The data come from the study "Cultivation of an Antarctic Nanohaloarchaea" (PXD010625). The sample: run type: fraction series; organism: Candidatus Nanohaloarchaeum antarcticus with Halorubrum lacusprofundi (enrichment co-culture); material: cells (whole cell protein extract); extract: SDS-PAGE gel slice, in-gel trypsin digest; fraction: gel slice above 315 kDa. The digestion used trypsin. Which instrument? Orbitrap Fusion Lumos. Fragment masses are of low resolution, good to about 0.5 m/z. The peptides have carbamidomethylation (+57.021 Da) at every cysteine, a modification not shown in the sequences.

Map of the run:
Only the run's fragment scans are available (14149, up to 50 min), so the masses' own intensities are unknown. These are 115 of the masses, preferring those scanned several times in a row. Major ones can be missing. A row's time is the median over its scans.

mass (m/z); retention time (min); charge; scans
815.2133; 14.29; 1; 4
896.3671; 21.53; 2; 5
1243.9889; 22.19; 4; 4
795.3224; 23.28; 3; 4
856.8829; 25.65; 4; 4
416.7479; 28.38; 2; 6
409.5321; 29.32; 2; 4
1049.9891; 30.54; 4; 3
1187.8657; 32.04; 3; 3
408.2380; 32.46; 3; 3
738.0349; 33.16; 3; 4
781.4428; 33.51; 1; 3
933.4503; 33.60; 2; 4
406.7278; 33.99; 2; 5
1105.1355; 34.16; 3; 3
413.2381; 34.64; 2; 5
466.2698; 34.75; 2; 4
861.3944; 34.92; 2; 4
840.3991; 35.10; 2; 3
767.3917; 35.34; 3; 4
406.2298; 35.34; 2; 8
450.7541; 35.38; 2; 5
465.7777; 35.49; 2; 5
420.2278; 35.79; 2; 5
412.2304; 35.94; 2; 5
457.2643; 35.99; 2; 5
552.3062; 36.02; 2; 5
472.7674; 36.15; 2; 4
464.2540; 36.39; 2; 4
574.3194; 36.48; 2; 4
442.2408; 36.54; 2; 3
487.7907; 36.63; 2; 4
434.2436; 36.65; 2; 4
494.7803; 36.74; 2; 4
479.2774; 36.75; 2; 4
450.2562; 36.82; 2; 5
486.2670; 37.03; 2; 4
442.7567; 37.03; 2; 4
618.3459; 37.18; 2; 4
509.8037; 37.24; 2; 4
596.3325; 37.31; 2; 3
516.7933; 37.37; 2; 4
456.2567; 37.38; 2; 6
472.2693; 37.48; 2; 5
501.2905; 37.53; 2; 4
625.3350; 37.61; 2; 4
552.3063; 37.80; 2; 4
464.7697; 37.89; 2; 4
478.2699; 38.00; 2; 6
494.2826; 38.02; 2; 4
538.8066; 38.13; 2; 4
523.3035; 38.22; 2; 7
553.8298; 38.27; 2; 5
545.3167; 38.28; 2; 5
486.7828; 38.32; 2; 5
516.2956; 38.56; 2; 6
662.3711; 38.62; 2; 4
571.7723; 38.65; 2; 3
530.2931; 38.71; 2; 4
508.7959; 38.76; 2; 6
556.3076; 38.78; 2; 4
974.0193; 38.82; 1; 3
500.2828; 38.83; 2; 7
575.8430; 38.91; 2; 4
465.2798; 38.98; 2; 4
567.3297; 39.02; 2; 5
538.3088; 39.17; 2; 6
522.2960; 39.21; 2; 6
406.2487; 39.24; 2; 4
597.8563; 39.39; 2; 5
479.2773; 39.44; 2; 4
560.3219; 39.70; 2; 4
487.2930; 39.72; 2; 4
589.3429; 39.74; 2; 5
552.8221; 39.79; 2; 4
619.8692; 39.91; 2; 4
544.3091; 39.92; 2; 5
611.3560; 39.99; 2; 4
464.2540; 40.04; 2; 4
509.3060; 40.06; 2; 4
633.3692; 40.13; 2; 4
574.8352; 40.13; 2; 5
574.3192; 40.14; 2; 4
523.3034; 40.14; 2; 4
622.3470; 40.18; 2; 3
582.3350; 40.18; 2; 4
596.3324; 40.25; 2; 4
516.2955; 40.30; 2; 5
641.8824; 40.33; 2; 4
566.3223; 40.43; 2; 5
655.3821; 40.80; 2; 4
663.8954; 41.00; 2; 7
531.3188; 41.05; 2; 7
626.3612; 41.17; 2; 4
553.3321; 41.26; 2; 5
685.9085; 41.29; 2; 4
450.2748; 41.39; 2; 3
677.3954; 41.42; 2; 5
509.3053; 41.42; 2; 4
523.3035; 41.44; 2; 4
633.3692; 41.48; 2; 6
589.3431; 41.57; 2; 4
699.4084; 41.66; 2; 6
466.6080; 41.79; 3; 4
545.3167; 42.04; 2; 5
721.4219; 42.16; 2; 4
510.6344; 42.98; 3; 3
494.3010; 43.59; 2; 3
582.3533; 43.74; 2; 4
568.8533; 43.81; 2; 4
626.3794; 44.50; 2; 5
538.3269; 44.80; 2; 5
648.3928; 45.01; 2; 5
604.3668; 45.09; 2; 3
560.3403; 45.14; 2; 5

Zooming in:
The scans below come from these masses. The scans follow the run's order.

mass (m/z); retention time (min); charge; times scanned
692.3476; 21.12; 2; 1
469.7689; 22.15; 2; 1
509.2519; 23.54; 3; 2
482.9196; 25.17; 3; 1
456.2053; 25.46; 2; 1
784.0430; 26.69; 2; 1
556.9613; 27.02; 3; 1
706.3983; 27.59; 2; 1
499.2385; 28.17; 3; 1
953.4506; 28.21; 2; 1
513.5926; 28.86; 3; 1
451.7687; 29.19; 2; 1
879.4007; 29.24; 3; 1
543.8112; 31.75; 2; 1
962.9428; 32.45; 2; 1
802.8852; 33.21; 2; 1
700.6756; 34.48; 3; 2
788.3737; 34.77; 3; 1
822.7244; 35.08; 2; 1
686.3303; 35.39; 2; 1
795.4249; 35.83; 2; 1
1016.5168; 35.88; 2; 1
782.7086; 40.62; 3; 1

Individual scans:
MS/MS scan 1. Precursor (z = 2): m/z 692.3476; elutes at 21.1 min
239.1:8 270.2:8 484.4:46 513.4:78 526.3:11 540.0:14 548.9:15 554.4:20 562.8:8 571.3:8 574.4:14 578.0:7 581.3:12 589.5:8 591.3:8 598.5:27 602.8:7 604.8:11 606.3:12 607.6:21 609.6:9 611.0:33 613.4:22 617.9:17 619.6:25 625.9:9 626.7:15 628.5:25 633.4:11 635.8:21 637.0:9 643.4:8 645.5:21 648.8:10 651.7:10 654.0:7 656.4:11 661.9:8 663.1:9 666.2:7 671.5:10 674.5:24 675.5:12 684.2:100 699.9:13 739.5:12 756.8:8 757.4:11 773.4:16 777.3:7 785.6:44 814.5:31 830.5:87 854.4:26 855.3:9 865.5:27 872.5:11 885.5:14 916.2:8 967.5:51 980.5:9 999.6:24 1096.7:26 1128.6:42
Peak assignments: 270.2 [b3-18], 484.4 [y10^2], 526.3 [a5], 548.9 [y11^2], 554.4 [b5], 574.4 [y6], 598.5 [y12^2], 645.5 [y7], 739.5 [b7], 773.4 [y8], 830.5 [y9], 967.5 [y10], 980.5 [b10], 1096.7 [y11]
Rank 1: TSVEHGQAGIGATR
Match confidence: likely
Could also be: STVEHGQAGIGATR, long shot

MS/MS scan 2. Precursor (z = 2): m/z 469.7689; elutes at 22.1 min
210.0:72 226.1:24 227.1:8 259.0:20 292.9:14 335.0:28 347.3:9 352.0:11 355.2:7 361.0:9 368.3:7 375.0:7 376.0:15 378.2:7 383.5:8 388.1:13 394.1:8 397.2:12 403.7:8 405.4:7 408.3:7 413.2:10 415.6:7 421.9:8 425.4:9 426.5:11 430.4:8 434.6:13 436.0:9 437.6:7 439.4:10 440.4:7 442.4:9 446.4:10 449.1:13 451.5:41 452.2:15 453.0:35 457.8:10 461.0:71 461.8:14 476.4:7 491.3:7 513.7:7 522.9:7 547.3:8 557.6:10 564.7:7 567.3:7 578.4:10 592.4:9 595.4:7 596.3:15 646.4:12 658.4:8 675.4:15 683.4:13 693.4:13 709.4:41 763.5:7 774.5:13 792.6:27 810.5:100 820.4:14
Peak assignments: 347.3 [y3], 461.0 [parent-18^2], 476.4 [y4-18], 578.4 [y5-17], 592.4 [b5], 595.4 [y5], 675.4 [b6-18], 693.4 [b6], 709.4 [y6], 774.5 [b7-18], 792.6 [b7], 810.5 [y7]
Rank 1: KTNTFTVK
Match confidence: near certain

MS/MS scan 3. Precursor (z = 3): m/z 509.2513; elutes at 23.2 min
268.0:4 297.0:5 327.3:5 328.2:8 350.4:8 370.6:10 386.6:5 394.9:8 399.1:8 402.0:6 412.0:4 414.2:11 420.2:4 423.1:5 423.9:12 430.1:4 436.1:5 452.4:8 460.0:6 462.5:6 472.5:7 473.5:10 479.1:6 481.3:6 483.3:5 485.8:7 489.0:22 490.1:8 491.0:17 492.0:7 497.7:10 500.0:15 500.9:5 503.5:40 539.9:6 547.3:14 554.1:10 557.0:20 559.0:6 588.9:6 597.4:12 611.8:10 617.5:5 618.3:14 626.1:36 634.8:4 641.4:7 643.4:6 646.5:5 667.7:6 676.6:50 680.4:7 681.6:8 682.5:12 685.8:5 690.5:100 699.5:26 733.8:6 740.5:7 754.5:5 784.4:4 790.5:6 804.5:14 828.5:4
Peak assignments: 414.2 [b3 or y7^2], 420.2 [y4], 423.9 [b6^2], 503.5 [parent-18^3], 554.1 [b8^2], 557.0 [y9^2], 597.4 [b9^2], 626.1 [b10^2], 676.6 [y11-18^2], 680.4 [y6], 690.5 [b11^2], 699.5 [b5]
Rank 1: RQEERFPYSGEK
Match confidence: near certain

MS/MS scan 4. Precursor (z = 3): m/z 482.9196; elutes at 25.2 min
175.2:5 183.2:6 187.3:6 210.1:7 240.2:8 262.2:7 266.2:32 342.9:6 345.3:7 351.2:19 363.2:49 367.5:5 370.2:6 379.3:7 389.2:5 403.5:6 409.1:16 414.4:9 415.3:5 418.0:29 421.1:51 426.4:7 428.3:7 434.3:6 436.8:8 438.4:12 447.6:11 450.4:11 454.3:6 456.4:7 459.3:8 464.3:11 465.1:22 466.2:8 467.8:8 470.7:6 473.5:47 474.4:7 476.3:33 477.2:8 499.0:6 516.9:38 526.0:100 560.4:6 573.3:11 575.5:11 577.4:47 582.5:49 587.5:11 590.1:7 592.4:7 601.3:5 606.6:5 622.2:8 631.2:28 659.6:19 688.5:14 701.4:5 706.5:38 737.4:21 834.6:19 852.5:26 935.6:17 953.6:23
Peak assignments: 175.2 [y1], 187.3 [b2], 262.2 [y2], 266.2 [b3-18], 351.2 [y9^3], 363.2 [y3], 379.3 [b4-18], 418.0 [y7^2], 421.1 [y11^3], 459.3 [y4-17], 476.3 [y4], 477.2 [y4+i], 516.9 [y9-18^2], 526.0 [y9^2], 560.4 [y5-17], 573.3 [y10-18^2], 577.4 [y5], 582.5 [y10^2], 631.2 [y11^2], 659.6 [y12^2], 706.5 [y6], 834.6 [y7]
Rank 1: EGPLSEKETLTSR
Match confidence: near certain

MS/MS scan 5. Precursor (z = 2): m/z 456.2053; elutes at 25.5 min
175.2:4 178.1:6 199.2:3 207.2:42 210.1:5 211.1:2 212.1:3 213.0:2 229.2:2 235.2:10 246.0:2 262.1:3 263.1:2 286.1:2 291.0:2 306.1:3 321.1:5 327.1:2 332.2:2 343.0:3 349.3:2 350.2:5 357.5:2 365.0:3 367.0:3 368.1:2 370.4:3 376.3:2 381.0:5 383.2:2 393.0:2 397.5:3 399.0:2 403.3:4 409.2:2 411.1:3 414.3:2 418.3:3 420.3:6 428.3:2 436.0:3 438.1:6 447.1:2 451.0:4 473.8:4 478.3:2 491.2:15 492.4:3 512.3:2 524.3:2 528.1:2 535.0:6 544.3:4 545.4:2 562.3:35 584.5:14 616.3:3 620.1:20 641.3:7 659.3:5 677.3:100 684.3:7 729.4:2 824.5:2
Peak assignments: 175.2 [y1], 207.2 [a2], 235.2 [b2], 332.2 [b3-18], 350.2 [b3], 420.3 [y3], 491.2 [y4], 562.3 [y5], 659.3 [y6-18], 677.3 [y6], 824.5 [y7]
Rank 1: SFDAANMR
Match confidence: near certain

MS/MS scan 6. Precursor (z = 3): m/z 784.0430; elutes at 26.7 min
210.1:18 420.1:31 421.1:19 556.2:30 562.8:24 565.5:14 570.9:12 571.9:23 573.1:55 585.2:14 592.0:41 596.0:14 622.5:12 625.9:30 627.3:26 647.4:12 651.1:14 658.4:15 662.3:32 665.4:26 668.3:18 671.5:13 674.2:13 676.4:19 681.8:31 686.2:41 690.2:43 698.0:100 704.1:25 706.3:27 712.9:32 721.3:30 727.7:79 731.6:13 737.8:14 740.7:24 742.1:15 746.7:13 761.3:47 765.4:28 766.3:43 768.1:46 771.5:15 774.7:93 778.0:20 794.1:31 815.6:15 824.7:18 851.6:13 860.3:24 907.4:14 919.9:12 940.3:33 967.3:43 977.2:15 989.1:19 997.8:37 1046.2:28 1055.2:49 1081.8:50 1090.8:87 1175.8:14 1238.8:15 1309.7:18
Peak assignments: 570.9 [y10^2], 627.3 [y16^3], 651.1 [y11^2], 665.4 [y17^3], 686.2 [y12^2], 727.7 [y19^3], 742.1 [b14^2], 768.1 [y13^2], 778.0 [parent-18^3], 815.6 [y14-18^2], 824.7 [y14^2], 860.3 [y15^2], 940.3 [y16^2], 997.8 [y17^2], 1046.2 [y18-18^2], 1055.2 [y18^2], 1090.8 [y19^2]
Rank 1: AVADDCALYACASNRNPGIRR
Match confidence: near certain

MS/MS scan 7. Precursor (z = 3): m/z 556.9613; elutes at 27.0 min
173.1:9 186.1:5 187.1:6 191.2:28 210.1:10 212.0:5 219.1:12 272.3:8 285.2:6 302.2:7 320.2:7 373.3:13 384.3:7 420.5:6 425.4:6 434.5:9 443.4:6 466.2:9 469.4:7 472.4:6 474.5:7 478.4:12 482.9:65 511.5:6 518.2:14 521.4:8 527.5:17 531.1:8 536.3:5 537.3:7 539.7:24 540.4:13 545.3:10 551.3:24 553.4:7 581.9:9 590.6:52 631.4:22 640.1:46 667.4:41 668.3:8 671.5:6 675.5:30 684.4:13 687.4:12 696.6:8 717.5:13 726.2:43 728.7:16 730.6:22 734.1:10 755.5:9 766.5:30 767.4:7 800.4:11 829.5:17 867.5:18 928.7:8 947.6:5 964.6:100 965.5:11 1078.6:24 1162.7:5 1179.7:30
Peak assignments: 191.2 [a2], 219.1 [b2], 285.2 [y2-18], 302.2 [b3-18], 320.2 [b3], 373.3 [b4-18], 425.4 [y7-18^2], 434.5 [y7^2], 443.4 [b9-18^2], 466.2 [y3], 482.9 [y8^2], 536.3 [y4-17], 539.7 [y9^2], 551.3 [parent-18^3], 553.4 [y4], 590.6 [y10^2], 640.1 [y11^2], 667.4 [y5], 668.3 [y5+i], 675.5 [y12^2], 726.2 [y13^2], 766.5 [y6], 767.4 [y6+i], 867.5 [y7], 947.6 [y8-17], 964.6 [y8], 965.5 [y8+i], 1078.6 [y9], 1162.7 [y10-17], 1179.7 [y10]
Rank 1: AFTAVTNPTVNSYKR
Match confidence: near certain

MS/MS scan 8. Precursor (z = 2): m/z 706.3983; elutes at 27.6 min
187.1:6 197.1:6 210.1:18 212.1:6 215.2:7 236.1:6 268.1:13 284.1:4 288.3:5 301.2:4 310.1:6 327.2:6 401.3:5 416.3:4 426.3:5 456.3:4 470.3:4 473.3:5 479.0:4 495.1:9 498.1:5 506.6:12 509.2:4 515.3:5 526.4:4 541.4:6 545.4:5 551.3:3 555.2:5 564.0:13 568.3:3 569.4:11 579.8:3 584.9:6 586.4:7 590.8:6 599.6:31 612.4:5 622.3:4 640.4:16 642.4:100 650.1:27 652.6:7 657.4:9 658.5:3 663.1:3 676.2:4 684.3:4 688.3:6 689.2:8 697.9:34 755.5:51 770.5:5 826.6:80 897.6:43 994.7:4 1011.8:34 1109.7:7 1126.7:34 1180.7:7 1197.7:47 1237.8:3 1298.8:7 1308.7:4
Peak assignments: 187.1 [a2], 197.1 [b2-18], 215.2 [b2], 268.1 [b3-18], 288.3 [y2], 401.3 [b4], 416.3 [y3], 506.6 [y9^2], 515.3 [b5], 545.4 [y4], 564.0 [y10^2], 568.3 [b6-18], 569.4 [b6-17], 586.4 [b6], 599.6 [y11^2], 640.4 [b7-17], 642.4 [y5], 650.1 [y12^2], 657.4 [b7], 658.5 [b7+i], 755.5 [y6], 770.5 [b8], 826.6 [y7], 897.6 [y8], 994.7 [y9-17], 1011.8 [y9], 1109.7 [y10-17], 1126.7 [y10], 1180.7 [y11-17], 1197.7 [y11], 1237.8 [b12], 1298.8 [y12]
Rank 1: LTADNAALPEKLR
Match confidence: near certain

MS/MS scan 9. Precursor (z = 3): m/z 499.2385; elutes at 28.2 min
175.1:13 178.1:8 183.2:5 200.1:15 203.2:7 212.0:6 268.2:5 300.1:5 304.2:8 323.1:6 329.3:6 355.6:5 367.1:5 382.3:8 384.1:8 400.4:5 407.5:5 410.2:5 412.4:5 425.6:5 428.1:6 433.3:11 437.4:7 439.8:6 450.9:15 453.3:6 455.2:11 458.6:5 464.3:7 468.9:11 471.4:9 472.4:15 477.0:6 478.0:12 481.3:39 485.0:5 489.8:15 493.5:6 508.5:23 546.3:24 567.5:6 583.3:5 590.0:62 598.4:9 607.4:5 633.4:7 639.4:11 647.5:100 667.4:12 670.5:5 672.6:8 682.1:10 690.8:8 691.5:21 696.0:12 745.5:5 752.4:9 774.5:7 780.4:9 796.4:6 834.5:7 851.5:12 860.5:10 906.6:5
Peak assignments: 203.2 [b2], 304.2 [y2], 433.3 [y3], 450.9 [y7^2], 453.3 [a4], 481.3 [b4], 508.5 [y8^2], 546.3 [y4], 590.0 [y9^2], 647.5 [y10^2], 682.1 [y11-18^2], 752.4 [b6], 851.5 [b7]
Rank 1: DSDYDRVVLEER
Match confidence: near certain

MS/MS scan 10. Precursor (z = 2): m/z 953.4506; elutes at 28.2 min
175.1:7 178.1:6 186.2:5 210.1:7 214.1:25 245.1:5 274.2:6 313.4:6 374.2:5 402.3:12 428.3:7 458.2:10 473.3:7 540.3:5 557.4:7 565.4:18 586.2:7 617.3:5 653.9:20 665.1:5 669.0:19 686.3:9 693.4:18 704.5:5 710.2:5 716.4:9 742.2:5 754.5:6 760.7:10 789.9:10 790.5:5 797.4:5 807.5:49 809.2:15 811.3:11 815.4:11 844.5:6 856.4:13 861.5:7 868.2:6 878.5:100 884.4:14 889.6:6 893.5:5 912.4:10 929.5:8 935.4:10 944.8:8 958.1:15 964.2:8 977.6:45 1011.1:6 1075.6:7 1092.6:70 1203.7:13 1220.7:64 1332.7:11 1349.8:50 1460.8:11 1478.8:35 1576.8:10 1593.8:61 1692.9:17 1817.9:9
Peak assignments: 175.1 [y1], 186.2 [a2], 214.1 [b2], 274.2 [y2], 313.4 [b3], 402.3 [y3], 428.3 [b4], 540.3 [b5-17], 557.4 [b5], 565.4 [y4], 686.3 [b6], 693.4 [y5], 790.5 [y6-17], 797.4 [b7-17], 807.5 [y6], 861.5 [y7-17], 878.5 [y7], 912.4 [b8-17], 929.5 [b8], 944.8 [parent-18^2], 977.6 [y8], 1075.6 [y9-17], 1092.6 [y9], 1203.7 [y10-17], 1220.7 [y10], 1332.7 [y11-17], 1349.8 [y11], 1460.8 [y12-18], 1478.8 [y12], 1576.8 [y13-17], 1593.8 [y13], 1692.9 [y14]
Rank 1: VNVDEEQDVANQYQVR
Match confidence: near certain

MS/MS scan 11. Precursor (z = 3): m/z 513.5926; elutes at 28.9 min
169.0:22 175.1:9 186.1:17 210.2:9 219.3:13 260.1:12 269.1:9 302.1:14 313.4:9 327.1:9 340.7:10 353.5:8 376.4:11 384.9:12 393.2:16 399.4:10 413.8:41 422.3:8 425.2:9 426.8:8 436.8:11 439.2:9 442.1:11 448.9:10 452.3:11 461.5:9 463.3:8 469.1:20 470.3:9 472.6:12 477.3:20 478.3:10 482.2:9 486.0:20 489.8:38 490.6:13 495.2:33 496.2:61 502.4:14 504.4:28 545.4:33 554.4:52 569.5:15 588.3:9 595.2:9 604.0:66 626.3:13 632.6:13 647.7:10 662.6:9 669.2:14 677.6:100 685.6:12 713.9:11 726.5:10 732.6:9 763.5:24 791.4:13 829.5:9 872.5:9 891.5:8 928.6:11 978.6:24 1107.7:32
Peak assignments: 175.1 [y1], 186.1 [b2], 327.1 [y8^3], 452.3 [y11^3], 489.8 [y8^2], 545.4 [y9-18^2], 554.4 [y9^2], 604.0 [y10^2], 632.6 [y5], 677.6 [y11^2], 763.5 [y6], 891.5 [y7], 978.6 [y8], 1107.7 [y9]
Rank 1: GQFVESQMEKLSR
Match confidence: near certain

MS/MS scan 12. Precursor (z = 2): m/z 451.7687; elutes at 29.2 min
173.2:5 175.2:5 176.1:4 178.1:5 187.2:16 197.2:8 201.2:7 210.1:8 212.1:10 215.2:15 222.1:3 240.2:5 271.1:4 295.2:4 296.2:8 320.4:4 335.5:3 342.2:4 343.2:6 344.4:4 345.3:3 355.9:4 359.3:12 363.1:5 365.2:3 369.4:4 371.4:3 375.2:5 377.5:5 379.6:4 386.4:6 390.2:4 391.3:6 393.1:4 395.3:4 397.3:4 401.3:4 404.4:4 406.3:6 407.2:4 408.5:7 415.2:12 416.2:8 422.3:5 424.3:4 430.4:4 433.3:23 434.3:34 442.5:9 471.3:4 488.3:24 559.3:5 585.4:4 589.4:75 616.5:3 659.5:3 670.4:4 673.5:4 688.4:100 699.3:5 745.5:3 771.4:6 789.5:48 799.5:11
Peak assignments: 175.2 [y1], 187.2 [a2], 197.2 [b2-18], 215.2 [b2], 296.2 [b3-18], 342.2 [y3-17], 359.3 [y3], 397.3 [b4-18], 415.2 [b4], 471.3 [y4-17], 488.3 [y4], 589.4 [y5], 670.4 [y6-18], 688.4 [y6], 771.4 [y7-18], 789.5 [y7]
Rank 1: LTVTEALR
Match confidence: near certain

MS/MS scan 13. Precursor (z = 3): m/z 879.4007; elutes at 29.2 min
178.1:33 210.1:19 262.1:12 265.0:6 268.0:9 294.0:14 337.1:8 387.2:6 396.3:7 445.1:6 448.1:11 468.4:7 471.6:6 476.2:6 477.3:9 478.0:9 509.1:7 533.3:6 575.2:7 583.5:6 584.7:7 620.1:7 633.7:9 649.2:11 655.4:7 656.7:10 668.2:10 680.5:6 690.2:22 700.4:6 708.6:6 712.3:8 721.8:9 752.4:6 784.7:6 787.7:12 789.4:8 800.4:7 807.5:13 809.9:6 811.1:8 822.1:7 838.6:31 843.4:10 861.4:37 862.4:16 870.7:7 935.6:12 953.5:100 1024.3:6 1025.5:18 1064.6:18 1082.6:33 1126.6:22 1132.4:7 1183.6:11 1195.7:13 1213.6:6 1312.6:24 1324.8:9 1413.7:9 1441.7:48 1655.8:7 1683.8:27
Peak assignments: 468.4 [b4-18], 477.3 [y9^2], 656.7 [b11^2], 680.5 [y6-18], 712.3 [b12-18^2], 935.6 [y9-18], 953.5 [y9], 1025.5 [b8 or y18^2], 1064.6 [y10-18], 1082.6 [y10], 1126.6 [b9], 1183.6 [b10], 1195.7 [y11], 1312.6 [b11], 1324.8 [y12], 1413.7 [a12], 1441.7 [b12], 1683.8 [b14]
Rank 1: VETRTCDYTGEEIEPGTGTMYVK
Match confidence: very likely

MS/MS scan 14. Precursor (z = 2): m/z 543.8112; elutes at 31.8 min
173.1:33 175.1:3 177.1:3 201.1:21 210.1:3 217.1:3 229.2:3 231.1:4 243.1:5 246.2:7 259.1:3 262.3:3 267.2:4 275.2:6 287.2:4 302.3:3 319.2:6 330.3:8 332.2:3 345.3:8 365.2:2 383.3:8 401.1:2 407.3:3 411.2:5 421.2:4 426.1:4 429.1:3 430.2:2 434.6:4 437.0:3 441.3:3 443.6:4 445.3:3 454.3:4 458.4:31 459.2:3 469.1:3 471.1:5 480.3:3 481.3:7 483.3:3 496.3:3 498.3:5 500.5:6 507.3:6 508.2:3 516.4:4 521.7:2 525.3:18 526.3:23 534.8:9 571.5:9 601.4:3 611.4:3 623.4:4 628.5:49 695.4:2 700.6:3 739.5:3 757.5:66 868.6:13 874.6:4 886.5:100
Peak assignments: 173.1 [a2], 175.1 [y1], 201.1 [b2], 229.2 [y2-17], 246.2 [y2], 330.3 [b3], 345.3 [y3], 458.4 [y4], 498.3 [b5-18], 516.4 [b5], 534.8 [parent-18^2], 571.5 [y5], 628.5 [y6], 739.5 [y7-18], 757.5 [y7], 868.6 [y8-18], 886.5 [y8]
Rank 1: SLEEGILVAR
Match confidence: near certain

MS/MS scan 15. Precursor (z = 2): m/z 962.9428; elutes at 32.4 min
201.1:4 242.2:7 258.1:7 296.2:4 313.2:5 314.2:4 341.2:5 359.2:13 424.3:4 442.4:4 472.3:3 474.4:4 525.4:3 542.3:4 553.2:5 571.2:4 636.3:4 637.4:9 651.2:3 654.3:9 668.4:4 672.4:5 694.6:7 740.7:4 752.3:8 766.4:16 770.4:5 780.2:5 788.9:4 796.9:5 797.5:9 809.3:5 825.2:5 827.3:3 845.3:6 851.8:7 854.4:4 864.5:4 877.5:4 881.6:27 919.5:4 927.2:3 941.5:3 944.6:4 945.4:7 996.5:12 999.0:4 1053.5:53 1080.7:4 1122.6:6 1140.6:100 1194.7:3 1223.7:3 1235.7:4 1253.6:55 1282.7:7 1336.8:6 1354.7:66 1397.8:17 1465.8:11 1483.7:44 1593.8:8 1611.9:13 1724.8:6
Peak assignments: 201.1 [b2], 296.2 [b3-18], 314.2 [b3], 341.2 [y3-18], 359.2 [y3], 424.3 [b4-18], 442.4 [b4], 474.4 [y4], 553.2 [b5-18], 637.4 [y5], 654.3 [b6-18], 672.4 [b6], 766.4 [y6], 797.5 [y14-18^2], 854.4 [b8-18], 864.5 [y7-17], 881.6 [y7], 996.5 [y8], 1053.5 [y9], 1122.6 [y10-18], 1140.6 [y10], 1235.7 [y11-18], 1253.6 [y11], 1336.8 [y12-18], 1354.7 [y12], 1465.8 [y13-18], 1483.7 [y13], 1593.8 [y14-18], 1611.9 [y14], 1724.8 [y15]
Rank 1: EALQETLSGDDEYDALR
Match confidence: near certain

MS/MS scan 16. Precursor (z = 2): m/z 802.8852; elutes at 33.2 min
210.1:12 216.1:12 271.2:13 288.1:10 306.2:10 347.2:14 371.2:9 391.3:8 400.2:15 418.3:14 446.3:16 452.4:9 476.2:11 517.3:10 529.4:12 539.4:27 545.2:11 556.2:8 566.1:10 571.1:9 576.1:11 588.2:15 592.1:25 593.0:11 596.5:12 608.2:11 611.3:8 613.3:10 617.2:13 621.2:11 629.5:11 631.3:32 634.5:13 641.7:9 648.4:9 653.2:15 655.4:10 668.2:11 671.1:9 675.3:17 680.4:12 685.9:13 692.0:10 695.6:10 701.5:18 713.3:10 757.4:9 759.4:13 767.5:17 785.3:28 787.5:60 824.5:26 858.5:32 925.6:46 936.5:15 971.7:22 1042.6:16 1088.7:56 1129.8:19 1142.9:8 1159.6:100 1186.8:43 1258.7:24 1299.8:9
Peak assignments: 216.1 [b3], 347.2 [b4], 418.3 [a5], 446.3 [b5], 452.4 [y4], 517.3 [b6], 539.4 [y5], 680.4 [b7], 695.6 [y13^2], 767.5 [y7], 824.5 [y8], 925.6 [y9], 1088.7 [y10], 1159.6 [y11], 1258.7 [y12]
Rank 1: AGSMVAYTGDISFTGK
Match confidence: near certain

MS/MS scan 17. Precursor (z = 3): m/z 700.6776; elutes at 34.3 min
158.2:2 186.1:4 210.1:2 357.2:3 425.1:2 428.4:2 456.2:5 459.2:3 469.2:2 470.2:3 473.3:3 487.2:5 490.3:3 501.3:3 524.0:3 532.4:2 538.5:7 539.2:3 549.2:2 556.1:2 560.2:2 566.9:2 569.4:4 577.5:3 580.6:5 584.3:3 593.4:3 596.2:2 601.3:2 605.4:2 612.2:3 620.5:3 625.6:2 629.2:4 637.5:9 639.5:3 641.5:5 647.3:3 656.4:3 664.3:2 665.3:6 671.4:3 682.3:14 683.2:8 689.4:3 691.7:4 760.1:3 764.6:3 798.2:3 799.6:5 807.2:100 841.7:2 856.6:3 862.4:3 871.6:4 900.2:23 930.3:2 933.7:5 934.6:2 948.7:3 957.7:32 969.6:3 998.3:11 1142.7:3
Peak assignments: 186.1 [b2], 470.2 [b5-17], 487.2 [b5], 501.3 [y4], 580.6 [y10^2], 584.3 [b6], 637.5 [y11^2], 807.2 [y14^2], 871.6 [y15^2], 900.2 [y16^2], 957.7 [y17^2]
Rank 1: NADGEPIENPEGLFDRVAR picked at isotope +1
Match confidence: near certain

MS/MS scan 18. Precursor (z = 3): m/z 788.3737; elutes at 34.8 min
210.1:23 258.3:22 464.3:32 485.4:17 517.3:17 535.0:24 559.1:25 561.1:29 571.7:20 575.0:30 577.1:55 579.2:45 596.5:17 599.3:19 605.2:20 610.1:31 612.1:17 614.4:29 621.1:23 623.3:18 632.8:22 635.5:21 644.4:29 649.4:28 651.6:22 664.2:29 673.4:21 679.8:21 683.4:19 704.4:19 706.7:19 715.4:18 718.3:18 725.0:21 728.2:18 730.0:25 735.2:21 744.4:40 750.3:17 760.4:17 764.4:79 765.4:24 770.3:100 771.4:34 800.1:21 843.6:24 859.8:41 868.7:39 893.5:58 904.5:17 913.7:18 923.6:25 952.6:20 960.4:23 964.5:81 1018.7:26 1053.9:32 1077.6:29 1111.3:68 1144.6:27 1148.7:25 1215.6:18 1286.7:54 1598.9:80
Peak assignments: 258.3 [b3], 464.3 [y4], 579.2 [y5], 764.4 [y7], 800.1 [y15^2], 868.7 [y16^2], 893.5 [y8], 960.4 [y18^2], 964.5 [y9], 1053.9 [y20^2], 1077.6 [y10], 1111.3 [y21^2], 1286.7 [b13], 1598.9 [y15]
Rank 1: AADADAIHPGYGFLAENADFAAR
Match confidence: near certain

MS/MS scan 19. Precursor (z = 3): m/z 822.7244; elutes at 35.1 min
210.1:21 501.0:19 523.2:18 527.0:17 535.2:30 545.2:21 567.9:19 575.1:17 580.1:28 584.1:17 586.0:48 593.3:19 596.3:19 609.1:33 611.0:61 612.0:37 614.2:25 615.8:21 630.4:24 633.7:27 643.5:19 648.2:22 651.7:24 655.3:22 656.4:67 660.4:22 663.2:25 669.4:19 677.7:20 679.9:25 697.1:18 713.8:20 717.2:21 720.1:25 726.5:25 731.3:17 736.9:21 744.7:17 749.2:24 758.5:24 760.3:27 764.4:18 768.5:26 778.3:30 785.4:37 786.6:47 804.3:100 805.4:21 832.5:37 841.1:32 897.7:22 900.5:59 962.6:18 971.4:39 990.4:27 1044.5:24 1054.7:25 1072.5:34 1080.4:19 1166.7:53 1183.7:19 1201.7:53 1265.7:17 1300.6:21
Peak assignments: 633.7 [b11^2], 648.2 [b5], 656.4 [y6], 768.5 [y7-17], 785.4 [y7], 832.5 [b15-18^2], 900.5 [y8], 971.4 [y9], 990.4 [b18^2], 1072.5 [y10], 1166.7 [b10], 1201.7 [y11], 1265.7 [b11], 1300.6 [y12]
Rank 1: FPQQFGTSCLVETADEPAIEAR
Match confidence: very likely

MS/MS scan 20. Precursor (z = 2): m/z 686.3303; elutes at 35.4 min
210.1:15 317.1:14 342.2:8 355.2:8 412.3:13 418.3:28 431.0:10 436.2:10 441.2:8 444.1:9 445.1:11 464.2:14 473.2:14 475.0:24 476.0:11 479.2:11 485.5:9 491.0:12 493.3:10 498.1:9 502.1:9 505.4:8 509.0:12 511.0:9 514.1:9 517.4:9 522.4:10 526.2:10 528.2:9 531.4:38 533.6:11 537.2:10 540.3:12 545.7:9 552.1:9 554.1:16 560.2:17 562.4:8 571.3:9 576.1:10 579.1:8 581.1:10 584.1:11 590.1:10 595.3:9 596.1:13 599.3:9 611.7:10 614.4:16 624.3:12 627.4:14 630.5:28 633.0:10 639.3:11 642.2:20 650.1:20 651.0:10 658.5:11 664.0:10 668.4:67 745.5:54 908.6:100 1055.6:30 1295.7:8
Peak assignments: 317.1 [b3], 418.3 [y4], 436.2 [a4], 464.2 [b4], 531.4 [y5], 599.3 [a5], 627.4 [b5], 630.5 [y6], 745.5 [y7], 908.6 [y8], 1055.6 [y9]
Rank 1: SDNFYDVLGVSR
Match confidence: near certain

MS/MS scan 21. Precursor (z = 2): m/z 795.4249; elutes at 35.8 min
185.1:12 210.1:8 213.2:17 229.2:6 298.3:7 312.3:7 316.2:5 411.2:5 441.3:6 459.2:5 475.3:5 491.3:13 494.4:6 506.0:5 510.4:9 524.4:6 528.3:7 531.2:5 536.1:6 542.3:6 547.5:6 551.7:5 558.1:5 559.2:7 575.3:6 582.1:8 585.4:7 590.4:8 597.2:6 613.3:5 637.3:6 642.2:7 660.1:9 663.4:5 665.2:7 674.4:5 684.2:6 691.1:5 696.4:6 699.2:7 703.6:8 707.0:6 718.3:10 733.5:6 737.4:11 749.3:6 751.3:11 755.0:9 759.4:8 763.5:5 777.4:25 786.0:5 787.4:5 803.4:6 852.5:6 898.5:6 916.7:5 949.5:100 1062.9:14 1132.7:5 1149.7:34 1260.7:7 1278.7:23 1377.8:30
Peak assignments: 185.1 [a2], 213.2 [b2], 312.3 [b3], 441.3 [b4], 475.3 [y8^2], 491.3 [y4], 510.4 [b5-18], 528.3 [b5], 590.4 [y5], 737.4 [y6], 852.5 [y7], 949.5 [y8], 1132.7 [y10-17], 1149.7 [y10], 1260.7 [y11-18], 1278.7 [y11], 1377.8 [y12]
Rank 1: IVVESLPDFVSQEK
Match confidence: near certain

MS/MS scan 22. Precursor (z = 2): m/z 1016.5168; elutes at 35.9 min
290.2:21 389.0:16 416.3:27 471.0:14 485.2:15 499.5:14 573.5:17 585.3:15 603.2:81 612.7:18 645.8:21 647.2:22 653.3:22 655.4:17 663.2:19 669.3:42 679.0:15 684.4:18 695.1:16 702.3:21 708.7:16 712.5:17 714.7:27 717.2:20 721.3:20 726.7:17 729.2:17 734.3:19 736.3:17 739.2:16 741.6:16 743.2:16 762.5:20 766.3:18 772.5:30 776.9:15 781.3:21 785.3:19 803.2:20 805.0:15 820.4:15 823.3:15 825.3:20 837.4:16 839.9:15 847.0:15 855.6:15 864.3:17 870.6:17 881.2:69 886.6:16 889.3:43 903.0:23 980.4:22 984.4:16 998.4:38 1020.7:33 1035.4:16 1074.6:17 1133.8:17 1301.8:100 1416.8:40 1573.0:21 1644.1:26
Peak assignments: 290.2 [b3], 416.3 [y4], 499.5 [b6-18], 603.2 [y12^2], 612.7 [y6], 669.3 [y7], 889.3 [y9], 1020.7 [y10], 1133.8 [y11], 1301.8 [y13], 1416.8 [y14], 1573.0 [y16], 1644.1 [y17]
Rank 1: SMAVAGVDPAIMGYGPVPATK
Match confidence: near certain

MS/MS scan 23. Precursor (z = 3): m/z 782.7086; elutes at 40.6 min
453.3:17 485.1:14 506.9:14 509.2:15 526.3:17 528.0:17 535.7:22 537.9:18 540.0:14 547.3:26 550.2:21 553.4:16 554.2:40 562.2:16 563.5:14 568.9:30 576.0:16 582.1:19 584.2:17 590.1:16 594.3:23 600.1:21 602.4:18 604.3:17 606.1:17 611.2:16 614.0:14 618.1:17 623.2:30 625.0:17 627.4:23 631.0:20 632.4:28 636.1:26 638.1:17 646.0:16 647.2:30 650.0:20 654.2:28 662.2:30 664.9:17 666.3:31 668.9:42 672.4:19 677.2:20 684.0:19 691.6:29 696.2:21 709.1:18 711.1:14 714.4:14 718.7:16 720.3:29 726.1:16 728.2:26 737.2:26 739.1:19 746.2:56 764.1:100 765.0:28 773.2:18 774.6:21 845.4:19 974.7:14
Peak assignments: no assignments
Rank 1: not identified

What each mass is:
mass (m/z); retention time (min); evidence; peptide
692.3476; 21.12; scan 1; TSVEHGQAGIGATR (uncertain)
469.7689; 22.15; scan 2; KTNTFTVK
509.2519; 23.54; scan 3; RQEERFPYSGEK
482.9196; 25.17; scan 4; EGPLSEKETLTSR
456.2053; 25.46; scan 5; SFDAANMR
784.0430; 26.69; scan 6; AVADDCALYACASNRNPGIRR
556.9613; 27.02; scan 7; AFTAVTNPTVNSYKR
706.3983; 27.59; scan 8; LTADNAALPEKLR
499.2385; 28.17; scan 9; DSDYDRVVLEER
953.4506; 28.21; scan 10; VNVDEEQDVANQYQVR
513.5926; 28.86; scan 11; GQFVESQMEKLSR
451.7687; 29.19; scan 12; LTVTEALR
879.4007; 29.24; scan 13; VETRTCDYTGEEIEPGTGTMYVK
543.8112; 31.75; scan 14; SLEEGILVAR
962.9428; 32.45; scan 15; EALQETLSGDDEYDALR
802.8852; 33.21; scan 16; AGSMVAYTGDISFTGK
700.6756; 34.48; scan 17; NADGEPIENPEGLFDRVAR picked at isotope +1
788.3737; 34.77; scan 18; AADADAIHPGYGFLAENADFAAR
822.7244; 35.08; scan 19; FPQQFGTSCLVETADEPAIEAR
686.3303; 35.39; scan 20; SDNFYDVLGVSR
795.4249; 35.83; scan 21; IVVESLPDFVSQEK
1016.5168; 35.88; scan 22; SMAVAGVDPAIMGYGPVPATK
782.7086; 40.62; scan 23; unknown